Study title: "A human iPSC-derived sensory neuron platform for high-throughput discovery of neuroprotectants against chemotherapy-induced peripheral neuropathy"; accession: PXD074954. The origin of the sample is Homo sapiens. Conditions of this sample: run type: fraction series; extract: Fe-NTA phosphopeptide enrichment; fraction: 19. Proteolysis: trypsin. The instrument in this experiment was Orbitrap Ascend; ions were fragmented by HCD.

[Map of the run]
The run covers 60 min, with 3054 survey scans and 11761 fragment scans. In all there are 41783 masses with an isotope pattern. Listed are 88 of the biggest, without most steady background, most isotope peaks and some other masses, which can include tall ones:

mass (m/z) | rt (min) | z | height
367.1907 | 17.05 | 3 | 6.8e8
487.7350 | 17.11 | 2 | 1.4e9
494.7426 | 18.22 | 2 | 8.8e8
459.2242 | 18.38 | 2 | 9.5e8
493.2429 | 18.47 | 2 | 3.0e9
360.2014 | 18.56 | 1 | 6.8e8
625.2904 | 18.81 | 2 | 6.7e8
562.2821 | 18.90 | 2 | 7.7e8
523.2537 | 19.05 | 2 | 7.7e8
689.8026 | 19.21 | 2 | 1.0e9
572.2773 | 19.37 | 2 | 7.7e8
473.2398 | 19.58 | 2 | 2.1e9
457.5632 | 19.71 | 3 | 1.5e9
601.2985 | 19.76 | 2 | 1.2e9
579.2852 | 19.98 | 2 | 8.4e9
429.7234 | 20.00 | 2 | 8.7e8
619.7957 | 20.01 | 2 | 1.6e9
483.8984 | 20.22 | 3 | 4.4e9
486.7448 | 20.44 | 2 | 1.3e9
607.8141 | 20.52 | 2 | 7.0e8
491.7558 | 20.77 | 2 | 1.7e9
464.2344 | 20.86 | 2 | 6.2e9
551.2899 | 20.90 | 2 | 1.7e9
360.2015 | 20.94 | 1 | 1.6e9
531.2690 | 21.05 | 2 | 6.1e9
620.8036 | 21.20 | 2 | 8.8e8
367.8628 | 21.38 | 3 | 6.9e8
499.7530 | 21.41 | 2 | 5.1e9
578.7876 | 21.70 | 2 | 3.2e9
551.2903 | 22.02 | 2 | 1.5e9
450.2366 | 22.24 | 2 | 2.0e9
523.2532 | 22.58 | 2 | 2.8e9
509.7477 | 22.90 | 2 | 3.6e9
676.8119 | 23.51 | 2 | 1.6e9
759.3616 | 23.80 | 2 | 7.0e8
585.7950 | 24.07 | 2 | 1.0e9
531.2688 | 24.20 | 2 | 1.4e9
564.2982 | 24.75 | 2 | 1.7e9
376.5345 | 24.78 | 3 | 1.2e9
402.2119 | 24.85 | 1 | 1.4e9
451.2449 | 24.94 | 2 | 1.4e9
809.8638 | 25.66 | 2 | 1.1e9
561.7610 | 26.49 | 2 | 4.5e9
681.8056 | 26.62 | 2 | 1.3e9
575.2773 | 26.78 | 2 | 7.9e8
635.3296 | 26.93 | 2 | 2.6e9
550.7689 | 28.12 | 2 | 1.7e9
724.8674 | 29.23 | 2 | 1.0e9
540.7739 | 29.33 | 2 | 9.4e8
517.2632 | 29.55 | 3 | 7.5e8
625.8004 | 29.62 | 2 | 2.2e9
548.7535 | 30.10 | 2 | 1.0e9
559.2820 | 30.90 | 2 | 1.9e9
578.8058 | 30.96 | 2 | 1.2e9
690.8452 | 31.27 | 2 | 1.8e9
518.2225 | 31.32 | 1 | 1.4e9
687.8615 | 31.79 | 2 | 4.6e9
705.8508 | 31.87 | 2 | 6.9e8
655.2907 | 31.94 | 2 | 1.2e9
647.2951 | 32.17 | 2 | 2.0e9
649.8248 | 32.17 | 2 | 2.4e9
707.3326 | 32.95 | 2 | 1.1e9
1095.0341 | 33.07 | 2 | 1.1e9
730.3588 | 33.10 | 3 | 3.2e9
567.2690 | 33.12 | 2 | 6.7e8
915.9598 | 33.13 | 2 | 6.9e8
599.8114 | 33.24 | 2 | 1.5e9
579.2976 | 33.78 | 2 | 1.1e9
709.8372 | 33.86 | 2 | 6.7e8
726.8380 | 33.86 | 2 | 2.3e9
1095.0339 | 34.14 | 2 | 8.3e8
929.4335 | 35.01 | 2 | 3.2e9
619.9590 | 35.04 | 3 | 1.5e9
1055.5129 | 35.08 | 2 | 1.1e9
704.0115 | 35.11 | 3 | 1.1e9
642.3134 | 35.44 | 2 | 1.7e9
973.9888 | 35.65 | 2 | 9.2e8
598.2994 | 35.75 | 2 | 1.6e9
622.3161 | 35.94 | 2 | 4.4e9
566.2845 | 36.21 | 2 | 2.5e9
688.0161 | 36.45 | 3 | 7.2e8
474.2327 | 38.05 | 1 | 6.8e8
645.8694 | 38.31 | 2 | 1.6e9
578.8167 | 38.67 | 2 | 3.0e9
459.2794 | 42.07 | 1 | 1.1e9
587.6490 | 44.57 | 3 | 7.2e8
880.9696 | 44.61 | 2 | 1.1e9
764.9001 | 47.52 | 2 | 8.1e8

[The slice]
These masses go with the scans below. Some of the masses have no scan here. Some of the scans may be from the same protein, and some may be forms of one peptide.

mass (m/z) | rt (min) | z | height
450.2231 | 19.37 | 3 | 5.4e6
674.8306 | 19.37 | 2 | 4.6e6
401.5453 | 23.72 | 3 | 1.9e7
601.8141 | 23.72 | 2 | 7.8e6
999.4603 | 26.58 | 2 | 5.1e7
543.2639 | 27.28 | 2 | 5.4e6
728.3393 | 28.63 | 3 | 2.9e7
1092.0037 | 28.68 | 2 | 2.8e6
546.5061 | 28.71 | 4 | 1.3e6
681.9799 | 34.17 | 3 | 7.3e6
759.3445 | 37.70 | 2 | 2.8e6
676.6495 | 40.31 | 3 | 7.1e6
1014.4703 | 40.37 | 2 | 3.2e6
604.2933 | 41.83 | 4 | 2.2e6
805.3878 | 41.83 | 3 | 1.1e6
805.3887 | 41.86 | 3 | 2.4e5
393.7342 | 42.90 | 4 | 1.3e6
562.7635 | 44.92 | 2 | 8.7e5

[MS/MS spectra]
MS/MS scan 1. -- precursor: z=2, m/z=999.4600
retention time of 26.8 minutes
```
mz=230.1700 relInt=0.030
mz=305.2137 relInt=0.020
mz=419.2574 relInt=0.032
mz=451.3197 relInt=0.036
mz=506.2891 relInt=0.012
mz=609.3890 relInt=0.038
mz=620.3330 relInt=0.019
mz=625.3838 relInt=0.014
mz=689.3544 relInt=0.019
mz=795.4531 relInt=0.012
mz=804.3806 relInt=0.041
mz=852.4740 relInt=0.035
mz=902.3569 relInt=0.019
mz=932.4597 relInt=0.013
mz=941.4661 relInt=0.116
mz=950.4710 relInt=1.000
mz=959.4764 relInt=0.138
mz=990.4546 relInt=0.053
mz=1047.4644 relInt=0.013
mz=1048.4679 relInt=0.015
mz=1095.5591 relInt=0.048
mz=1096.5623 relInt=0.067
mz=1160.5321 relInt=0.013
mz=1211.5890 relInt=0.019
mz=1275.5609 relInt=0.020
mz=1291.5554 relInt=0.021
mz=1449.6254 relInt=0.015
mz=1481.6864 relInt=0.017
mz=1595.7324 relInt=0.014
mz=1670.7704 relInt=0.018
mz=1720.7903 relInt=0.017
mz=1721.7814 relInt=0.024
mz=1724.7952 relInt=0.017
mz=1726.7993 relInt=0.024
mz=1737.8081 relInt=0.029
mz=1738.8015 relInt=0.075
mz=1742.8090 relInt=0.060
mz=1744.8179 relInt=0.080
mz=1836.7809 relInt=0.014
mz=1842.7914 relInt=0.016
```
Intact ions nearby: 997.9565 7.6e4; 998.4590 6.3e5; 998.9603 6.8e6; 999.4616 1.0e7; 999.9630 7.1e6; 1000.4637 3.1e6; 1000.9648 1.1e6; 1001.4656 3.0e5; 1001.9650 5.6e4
Fragment assignments:
305.21  cleaved tag
419.26  b1
451.32  y1
506.29  b2
609.39  y3
620.33  b3
689.35  b4-H3PO4
795.45  y5
804.38  b5-H3PO4
852.47  y6
902.36  b5
1047.46  b8-H3PO4
1048.47  b8-H3PO4 M+1
1095.56  y9
1096.56  y9 M+1
Rank 1: (+304.21)-NSNS(+79.97)DGGEGGEGTK(+304.21) isolated at M+1 99%
Protein: ADP-ribosylation factor GTPase-activating protein 1 (ARFGAP1, Q8N6T3)

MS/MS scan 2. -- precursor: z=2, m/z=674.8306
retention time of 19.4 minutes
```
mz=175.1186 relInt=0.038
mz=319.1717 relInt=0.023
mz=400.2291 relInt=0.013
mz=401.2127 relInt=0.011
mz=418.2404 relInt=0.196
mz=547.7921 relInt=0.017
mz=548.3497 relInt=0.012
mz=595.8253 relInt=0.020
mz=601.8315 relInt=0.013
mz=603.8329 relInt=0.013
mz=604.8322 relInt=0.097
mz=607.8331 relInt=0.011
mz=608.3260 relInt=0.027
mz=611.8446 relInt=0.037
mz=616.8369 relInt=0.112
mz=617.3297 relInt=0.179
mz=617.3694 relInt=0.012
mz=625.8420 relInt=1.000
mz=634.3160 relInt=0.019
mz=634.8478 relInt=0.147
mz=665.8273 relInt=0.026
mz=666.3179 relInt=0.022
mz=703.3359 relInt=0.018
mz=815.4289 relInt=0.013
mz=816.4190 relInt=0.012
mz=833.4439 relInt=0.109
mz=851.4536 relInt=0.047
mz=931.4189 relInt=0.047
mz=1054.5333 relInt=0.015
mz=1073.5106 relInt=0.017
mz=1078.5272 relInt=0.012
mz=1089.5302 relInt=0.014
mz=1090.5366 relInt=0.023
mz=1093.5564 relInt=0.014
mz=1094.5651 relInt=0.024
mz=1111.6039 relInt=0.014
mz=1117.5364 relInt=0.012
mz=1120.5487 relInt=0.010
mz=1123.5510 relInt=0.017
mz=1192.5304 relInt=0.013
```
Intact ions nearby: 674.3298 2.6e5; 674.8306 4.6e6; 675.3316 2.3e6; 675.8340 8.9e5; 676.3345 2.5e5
Fragment assignments:
175.12  y1
319.17  y3
400.23  y4-H2O
401.21  y4-NH3
418.24  y4
548.35  b2
617.37  b3-H3PO4
625.84  precursor-H3PO4++
634.32  y6
665.83  precursor-H2O++
666.32  precursor-NH3++
703.34  y7-H3PO4
833.44  b5-H3PO4
931.42  b5
Rank 1: (+304.21)-SRS(+79.97)TDVGSR 95%
Protein: Centrosomal protein of 170 kDa (CEP170, Q5SW79)

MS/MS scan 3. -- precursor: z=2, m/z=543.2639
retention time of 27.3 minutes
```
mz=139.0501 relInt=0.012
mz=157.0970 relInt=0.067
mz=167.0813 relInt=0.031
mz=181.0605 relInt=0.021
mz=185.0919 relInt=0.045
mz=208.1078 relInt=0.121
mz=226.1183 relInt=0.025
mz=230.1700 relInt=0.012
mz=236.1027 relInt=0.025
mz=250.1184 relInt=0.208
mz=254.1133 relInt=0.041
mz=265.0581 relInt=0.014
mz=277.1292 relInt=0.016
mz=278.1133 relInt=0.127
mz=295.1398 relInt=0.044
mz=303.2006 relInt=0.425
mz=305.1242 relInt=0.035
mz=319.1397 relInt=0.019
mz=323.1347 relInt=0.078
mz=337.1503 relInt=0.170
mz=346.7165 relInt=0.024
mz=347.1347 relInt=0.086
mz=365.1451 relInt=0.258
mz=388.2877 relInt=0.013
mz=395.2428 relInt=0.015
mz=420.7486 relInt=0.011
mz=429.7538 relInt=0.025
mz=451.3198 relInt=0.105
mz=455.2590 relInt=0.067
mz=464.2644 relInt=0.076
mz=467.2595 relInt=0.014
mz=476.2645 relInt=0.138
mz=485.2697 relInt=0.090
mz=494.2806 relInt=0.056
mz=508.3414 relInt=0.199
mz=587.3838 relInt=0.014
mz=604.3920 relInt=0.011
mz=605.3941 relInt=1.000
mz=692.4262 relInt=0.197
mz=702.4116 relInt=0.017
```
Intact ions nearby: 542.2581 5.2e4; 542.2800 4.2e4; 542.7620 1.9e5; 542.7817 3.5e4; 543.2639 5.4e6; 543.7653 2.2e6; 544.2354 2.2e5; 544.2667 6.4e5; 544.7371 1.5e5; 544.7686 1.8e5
Fragment assignments:
157.10  PS-CO internal
167.08  PS-H2O internal
185.09  PS internal
265.06  S(+79.97)P internal
346.72  y4++
395.24  y5++
429.75  y6-H3PO4++
451.32  y1
508.34  y2
587.38  y3-H2O
605.39  y3
692.43  y4
Rank 1: (+42.01)-SS(+79.97)PSPGK(+304.21) 98%
Protein: Ubiquitin-conjugating enzyme E2 H (UBE2H, P62256)

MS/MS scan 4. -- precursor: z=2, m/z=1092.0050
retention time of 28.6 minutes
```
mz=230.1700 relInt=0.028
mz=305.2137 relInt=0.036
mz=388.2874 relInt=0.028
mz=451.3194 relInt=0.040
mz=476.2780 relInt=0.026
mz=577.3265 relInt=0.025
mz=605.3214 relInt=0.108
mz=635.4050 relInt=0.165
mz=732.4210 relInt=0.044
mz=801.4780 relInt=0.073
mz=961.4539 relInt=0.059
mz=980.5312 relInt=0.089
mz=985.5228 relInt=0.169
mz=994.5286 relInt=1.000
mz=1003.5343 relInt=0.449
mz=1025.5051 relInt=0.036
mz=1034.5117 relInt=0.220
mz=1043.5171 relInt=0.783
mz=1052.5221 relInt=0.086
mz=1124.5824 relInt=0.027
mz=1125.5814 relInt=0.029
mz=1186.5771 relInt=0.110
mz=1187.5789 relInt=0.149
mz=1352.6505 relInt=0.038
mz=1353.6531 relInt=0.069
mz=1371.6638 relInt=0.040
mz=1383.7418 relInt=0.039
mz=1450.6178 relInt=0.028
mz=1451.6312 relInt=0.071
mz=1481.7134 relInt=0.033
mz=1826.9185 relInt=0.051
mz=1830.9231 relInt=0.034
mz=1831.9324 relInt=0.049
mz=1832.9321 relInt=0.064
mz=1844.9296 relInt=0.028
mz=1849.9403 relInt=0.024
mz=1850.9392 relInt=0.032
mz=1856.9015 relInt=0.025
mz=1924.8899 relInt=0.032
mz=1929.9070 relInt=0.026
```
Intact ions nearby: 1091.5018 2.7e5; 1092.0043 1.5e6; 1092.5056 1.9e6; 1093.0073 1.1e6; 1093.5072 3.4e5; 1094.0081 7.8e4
Fragment assignments:
305.21  cleaved tag
451.32  y1
476.28  b2
577.33  a3
605.32  b3
635.41  y3
801.48  y5-H3PO4
961.45  b7
1124.58  y7-H3PO4
1125.58  y7-H3PO4 M+1
1186.58  b9-H3PO4
1187.58  b9-H3PO4 M+1
1450.62  b11-H3PO4
Rank 1: (+304.21)-GNEPGSDRS(+79.97)PS(+79.97)PSK(+304.21) 90%
Protein: Regulation of nuclear pre-mRNA domain-containing protein 2 (RPRD2, Q5VT52)

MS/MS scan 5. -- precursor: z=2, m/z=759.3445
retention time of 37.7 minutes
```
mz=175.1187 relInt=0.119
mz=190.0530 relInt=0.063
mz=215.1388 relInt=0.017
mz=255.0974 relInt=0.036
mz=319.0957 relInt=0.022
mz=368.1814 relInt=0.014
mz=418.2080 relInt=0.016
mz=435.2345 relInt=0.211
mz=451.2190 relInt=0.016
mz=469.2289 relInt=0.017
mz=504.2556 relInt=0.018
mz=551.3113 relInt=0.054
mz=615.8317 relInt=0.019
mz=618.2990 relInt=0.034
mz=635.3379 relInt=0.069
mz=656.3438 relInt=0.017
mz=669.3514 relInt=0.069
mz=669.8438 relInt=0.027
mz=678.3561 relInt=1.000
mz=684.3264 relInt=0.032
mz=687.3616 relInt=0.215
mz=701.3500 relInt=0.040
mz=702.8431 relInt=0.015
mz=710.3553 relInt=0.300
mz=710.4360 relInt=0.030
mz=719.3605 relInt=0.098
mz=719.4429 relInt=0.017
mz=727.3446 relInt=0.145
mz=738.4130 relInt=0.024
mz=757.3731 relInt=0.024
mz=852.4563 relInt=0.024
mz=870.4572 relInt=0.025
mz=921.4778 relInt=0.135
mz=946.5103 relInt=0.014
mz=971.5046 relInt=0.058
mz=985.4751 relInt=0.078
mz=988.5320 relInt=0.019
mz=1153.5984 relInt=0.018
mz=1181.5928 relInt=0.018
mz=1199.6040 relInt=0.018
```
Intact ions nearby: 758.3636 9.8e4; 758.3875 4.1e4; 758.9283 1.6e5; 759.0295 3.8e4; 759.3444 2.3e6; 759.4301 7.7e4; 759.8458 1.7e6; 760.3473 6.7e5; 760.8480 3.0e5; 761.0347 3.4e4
Fragment assignments:
175.12  y1
190.05  b1
255.10  b2-CH4SO
319.10  b2
368.18  b3-CH4SO
418.21  y3-NH3
435.23  y3
469.23  b4-CH4SO
504.26  y4-H3PO4
551.31  y9-H3PO4++
615.83  y10-H3PO4++
618.30  y5-H3PO4
710.36  precursor-H3PO4++
727.34  precursor-CH4SO++
738.41  b6-CH4SO
852.46  b7-CH4SO
988.53  y8-H3PO4
Rank 1: (+42.01)-M(+15.99)EITIRNS(+79.97)PYR 95%
Protein: Cyclin-dependent kinase 11A (CDK11A, Q9UQ88) (or a close relative)

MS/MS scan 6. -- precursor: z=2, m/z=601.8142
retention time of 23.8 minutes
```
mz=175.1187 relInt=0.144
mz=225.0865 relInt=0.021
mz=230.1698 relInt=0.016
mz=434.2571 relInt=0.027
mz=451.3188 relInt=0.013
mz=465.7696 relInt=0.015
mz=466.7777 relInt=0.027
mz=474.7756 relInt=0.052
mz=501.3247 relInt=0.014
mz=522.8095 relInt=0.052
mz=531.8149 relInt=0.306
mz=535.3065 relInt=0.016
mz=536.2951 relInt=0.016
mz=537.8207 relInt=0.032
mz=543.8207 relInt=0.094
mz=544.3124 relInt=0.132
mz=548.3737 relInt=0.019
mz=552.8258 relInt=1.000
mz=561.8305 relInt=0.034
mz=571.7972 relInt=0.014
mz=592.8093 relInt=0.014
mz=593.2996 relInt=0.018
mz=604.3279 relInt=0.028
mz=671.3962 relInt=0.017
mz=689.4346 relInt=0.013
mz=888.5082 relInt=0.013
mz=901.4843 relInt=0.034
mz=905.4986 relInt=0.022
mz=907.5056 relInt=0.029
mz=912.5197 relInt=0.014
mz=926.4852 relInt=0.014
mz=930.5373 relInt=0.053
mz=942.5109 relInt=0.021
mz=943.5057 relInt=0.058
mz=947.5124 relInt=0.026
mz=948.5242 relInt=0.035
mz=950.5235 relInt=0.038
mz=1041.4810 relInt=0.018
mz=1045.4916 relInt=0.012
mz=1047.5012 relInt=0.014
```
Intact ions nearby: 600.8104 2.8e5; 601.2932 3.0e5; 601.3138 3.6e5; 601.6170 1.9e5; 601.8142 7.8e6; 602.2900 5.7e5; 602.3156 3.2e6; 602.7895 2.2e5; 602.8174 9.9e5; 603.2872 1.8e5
Fragment assignments:
175.12  y1
434.26  b1
465.77  b6-H3PO4++
501.32  y4
552.83  precursor-H3PO4++
592.81  precursor-H2O++
593.30  precursor-NH3++
604.33  b3-H3PO4
671.40  y6-H3PO4
930.54  b6-H3PO4
Rank 1: (+304.21)-ES(+79.97)TLGRR 55% / (+304.21)-EST(+79.97)LGRR 35%
Too few site-determining ions to place the modification firmly.
Protein: Rho GTPase-activating protein 35 (ARHGAP35, Q9NRY4)

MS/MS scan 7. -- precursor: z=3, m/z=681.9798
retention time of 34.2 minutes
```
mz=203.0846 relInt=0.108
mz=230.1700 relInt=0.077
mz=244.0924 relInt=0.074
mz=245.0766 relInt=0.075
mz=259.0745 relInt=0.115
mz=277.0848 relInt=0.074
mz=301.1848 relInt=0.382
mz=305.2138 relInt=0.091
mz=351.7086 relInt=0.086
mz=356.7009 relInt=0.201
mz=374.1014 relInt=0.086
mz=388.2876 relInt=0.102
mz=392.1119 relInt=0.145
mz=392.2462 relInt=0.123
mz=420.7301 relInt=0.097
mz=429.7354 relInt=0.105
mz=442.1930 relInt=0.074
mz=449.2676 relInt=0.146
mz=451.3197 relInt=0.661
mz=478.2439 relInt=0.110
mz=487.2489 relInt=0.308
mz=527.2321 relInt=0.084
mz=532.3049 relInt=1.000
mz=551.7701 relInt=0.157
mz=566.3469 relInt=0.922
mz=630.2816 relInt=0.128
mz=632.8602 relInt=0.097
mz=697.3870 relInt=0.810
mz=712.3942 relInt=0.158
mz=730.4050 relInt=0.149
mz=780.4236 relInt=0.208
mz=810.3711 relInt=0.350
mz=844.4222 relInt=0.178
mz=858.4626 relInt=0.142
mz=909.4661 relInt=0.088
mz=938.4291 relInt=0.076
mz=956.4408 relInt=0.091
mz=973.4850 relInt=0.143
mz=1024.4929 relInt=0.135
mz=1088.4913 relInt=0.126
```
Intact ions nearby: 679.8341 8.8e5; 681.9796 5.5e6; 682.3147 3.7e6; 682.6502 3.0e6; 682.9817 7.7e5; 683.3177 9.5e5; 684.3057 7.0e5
Fragment assignments:
244.09  QD internal
245.08  DE internal
259.07  EM(+15.99)-H2O internal
277.08  EM(+15.99) internal
305.21  cleaved tag
374.10  DEM(+15.99)-H2O internal
392.11  DEM(+15.99) internal
392.25  b1
442.19  PTQD internal
449.27  b2
451.32  y1
532.30  b3-H3PO4
566.35  y2
630.28  b3
697.39  y3
730.41  b5-H3PO4
780.42  y4-CH4SO
810.37  b5-H2O
844.42  y4
858.46  b6-H3PO4
909.47  y5-CH4SO
938.43  b6-H2O
956.44  b6
973.49  b7-H3PO4
1024.49  y6-CH4SO
1088.49  y6
Rank 1: (+304.21)-SGT(+79.97)PTQDEM(+15.99)MDK(+304.21) 98%
Protein: Regulation of nuclear pre-mRNA domain-containing protein 2 (RPRD2, Q5VT52)

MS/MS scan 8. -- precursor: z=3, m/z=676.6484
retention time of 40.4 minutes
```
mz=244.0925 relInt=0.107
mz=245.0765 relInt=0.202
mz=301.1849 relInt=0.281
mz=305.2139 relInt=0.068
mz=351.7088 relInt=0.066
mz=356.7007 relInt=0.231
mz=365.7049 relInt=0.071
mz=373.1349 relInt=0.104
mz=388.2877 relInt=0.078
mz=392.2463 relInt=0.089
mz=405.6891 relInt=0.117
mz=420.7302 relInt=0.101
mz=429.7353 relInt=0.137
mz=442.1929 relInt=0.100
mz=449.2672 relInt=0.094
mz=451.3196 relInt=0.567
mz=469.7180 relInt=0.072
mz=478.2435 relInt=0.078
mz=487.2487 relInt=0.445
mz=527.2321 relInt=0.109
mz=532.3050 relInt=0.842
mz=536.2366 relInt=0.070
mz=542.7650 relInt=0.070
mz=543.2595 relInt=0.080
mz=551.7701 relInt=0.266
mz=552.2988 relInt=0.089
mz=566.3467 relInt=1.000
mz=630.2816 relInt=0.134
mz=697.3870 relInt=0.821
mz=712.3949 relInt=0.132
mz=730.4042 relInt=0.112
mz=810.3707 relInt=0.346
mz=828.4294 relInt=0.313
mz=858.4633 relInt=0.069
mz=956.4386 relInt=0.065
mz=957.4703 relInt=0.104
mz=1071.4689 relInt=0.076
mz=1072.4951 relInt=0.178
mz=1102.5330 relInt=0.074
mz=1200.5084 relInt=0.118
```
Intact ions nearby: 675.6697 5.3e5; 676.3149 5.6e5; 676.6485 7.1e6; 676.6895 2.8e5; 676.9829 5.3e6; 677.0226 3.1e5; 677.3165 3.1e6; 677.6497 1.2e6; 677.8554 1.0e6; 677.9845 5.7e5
Against scan 7, the neutral mass is about 15.99 Da lighter. Recurring here: that scan's b1, b2, b3, b6, y1, y2 and y3. Shifted by that mass: that scan's y4 to 828.43, y6 to 1072.50.
Fragment assignments:
244.09  QD internal
245.08  DE internal
305.21  cleaved tag
373.13  QDE internal
392.25  b1
442.19  PTQD internal
449.27  b2
451.32  y1
527.23  y10+++
532.31  b3-H3PO4
566.35  y2
630.28  b3
697.39  y3
730.40  b5-H3PO4
810.37  b5-H2O
828.43  y4
858.46  b6-H3PO4
956.44  b6
957.47  y5
1071.47  b7
1072.50  y6
1102.53  b8-H3PO4
1200.51  b8
Rank 1: (+304.21)-SGT(+79.97)PTQDEMMDK(+304.21) 99%
Protein: Regulation of nuclear pre-mRNA domain-containing protein 2 (RPRD2, Q5VT52)

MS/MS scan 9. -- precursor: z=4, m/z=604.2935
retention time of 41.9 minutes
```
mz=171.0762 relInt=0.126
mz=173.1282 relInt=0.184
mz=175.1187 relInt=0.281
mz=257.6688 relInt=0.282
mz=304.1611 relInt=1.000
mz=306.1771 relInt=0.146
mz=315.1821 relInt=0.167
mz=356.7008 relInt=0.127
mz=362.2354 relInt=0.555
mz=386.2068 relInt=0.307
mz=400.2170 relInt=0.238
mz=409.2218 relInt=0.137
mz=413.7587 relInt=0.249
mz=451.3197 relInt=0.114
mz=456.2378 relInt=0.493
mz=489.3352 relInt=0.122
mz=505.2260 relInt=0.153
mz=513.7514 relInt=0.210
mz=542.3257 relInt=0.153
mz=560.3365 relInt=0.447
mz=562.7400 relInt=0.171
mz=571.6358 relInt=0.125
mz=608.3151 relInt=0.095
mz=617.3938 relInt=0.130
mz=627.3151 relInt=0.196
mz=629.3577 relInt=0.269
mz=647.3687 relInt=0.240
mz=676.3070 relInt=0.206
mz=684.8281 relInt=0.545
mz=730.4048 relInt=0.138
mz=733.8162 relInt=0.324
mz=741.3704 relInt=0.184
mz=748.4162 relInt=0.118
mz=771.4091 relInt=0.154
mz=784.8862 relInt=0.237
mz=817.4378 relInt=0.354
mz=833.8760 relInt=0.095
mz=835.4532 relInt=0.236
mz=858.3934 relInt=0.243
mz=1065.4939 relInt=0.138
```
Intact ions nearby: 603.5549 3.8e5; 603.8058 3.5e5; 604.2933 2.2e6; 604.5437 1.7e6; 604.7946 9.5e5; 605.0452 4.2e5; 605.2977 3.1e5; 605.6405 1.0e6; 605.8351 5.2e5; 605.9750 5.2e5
Fragment assignments:
175.12  y1
304.16  y2
362.24  b1
386.21  y6++
456.24  y8-H3PO4++
505.23  y8++
513.75  y9-H3PO4++
542.33  b3-H2O
560.34  b3
562.74  y9++
627.32  y11-H3PO4++
629.36  b4-H2O
647.37  b4
676.31  y11++
684.83  y12-H3PO4++
730.40  b5-H2O
733.82  y12++
741.37  y13-H3PO4++
748.42  b5
771.41  y6
784.89  y14-H3PO4++
817.44  b6-H2O
833.88  y14++
835.45  b6
Rank 1: (+304.21)-GPTSTSIDNIDGT(+79.97)PVRDER 99%
Protein: Regulation of nuclear pre-mRNA domain-containing protein 2 (RPRD2, Q5VT52)

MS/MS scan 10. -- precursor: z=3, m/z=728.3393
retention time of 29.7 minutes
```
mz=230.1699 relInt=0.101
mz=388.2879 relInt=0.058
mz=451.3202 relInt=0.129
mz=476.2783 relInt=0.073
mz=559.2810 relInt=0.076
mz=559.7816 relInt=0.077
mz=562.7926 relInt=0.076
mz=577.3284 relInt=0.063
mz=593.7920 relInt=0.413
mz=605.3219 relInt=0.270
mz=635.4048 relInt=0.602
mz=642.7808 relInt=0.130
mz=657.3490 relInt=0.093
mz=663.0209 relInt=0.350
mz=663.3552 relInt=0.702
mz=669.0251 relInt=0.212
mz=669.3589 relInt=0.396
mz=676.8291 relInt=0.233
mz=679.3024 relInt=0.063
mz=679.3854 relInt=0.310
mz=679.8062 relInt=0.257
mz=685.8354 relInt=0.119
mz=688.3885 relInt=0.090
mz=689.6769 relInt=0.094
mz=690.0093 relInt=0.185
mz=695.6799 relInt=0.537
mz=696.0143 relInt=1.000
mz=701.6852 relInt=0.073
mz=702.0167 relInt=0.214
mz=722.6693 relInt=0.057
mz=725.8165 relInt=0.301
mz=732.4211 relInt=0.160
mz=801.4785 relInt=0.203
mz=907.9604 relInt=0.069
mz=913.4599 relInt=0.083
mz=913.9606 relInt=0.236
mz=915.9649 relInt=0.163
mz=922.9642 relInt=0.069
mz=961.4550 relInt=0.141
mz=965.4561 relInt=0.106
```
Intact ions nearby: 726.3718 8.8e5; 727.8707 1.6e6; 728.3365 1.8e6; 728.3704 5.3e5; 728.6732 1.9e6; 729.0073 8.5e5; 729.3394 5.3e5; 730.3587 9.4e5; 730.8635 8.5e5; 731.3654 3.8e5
Same neutral mass as scan 4, at another charge. Shared peaks include scan 4's b2, b3, b7, y1 and y3.
Fragment assignments:
451.32  y1
476.28  b2
559.28  b8++
559.78  b8++ M+1
562.79  y7-H3PO4++
577.33  a3
593.79  b9-H3PO4++
605.32  b3
635.40  y3
642.78  b9++
695.68  precursor-H3PO4+++
696.01  precursor-H3PO4+++ M+1
722.67  precursor-NH3+++
725.82  b11-H3PO4++
801.48  y5-H3PO4
961.46  b7
Rank 1: (+304.21)-GNEPGSDRS(+79.97)PS(+79.97)PSK(+304.21) 99%
Protein: Regulation of nuclear pre-mRNA domain-containing protein 2 (RPRD2, Q5VT52)

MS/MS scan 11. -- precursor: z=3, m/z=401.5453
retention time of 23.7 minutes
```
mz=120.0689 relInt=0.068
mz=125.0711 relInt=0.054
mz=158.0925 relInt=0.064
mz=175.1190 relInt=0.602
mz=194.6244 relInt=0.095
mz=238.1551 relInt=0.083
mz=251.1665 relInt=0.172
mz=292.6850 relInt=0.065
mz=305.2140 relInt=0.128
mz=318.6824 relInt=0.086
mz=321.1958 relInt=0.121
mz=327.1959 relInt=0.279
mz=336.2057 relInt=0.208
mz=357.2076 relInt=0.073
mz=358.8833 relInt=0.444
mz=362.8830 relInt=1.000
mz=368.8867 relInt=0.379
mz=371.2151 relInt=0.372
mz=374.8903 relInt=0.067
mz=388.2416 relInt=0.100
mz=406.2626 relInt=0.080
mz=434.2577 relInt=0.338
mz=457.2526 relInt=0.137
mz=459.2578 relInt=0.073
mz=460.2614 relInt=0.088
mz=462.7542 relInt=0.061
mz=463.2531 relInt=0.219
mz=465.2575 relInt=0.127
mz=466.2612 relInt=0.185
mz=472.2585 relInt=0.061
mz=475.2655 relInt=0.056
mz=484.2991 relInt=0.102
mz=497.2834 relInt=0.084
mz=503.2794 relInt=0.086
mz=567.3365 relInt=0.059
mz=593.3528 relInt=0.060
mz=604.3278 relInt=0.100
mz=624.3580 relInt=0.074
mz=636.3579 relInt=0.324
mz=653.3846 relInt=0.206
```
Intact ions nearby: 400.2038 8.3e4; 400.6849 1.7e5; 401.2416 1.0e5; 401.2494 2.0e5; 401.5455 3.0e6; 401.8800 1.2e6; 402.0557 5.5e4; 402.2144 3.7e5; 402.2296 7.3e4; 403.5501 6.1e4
Fragment assignments:
158.09  y1-NH3
175.12  y1
194.62  y3++
251.17  y4++
292.69  y5-H3PO4++
305.21  cleaved tag
368.89  precursor-H3PO4+++
371.22  y3-NH3
388.24  y3
406.26  a1
434.26  b1
484.30  y4-NH3
503.28  b2-H2O
604.33  b3-H3PO4
Rank 1: (+304.21)-EST(+79.97)LGRR 55% / (+304.21)-ES(+79.97)TLGRR 40%
Too few site-determining ions to place the modification firmly.
Protein: Rho GTPase-activating protein 35 (ARHGAP35, Q9NRY4)

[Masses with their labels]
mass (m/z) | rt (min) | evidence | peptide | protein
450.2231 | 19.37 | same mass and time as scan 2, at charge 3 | (+304.21)-SRS(+79.97)TDVGSR | CEP170
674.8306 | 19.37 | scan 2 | (+304.21)-SRS(+79.97)TDVGSR | CEP170
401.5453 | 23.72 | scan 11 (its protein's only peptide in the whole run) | (+304.21)-EST(+79.97)LGRR (site uncertain) | ARHGAP35 (rests on one peptide)
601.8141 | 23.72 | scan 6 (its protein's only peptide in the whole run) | (+304.21)-ES(+79.97)TLGRR (site uncertain) | ARHGAP35 (rests on one peptide)
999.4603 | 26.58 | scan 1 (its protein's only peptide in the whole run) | (+304.21)-NSNS(+79.97)DGGEGGEGTK(+304.21) isolated at M+1 | ARFGAP1 (rests on one peptide)
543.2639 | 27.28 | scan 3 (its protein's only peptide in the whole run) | (+42.01)-SS(+79.97)PSPGK(+304.21) | UBE2H (rests on one peptide)
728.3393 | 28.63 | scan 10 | (+304.21)-GNEPGSDRS(+79.97)PS(+79.97)PSK(+304.21) | RPRD2
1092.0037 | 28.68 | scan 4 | (+304.21)-GNEPGSDRS(+79.97)PS(+79.97)PSK(+304.21) | RPRD2
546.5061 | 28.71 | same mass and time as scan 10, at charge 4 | (+304.21)-GNEPGSDRS(+79.97)PS(+79.97)PSK(+304.21) | RPRD2
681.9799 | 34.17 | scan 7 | (+304.21)-SGT(+79.97)PTQDEM(+15.99)MDK(+304.21) | RPRD2
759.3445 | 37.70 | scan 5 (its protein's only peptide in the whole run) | (+42.01)-M(+15.99)EITIRNS(+79.97)PYR | CDK11A (or a close relative) (rests on one peptide)
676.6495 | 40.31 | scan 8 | (+304.21)-SGT(+79.97)PTQDEMMDK(+304.21) | RPRD2
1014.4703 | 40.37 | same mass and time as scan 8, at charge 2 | (+304.21)-SGT(+79.97)PTQDEMMDK(+304.21) | RPRD2
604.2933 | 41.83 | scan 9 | (+304.21)-GPTSTSIDNIDGT(+79.97)PVRDER | RPRD2
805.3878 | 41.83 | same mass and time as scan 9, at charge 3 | (+304.21)-GPTSTSIDNIDGT(+79.97)PVRDER | RPRD2
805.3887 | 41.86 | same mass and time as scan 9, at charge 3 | (+304.21)-GPTSTSIDNIDGT(+79.97)PVRDER | RPRD2
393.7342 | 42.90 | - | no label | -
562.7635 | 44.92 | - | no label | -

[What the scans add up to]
- Scans 4, 7, 8, 9 and 10: 3 peptides of Regulation of nuclear pre-mRNA domain-containing protein 2 (RPRD2, Q5VT52). These scans cover residues 711-741 and 920-933 of its 1461 residues.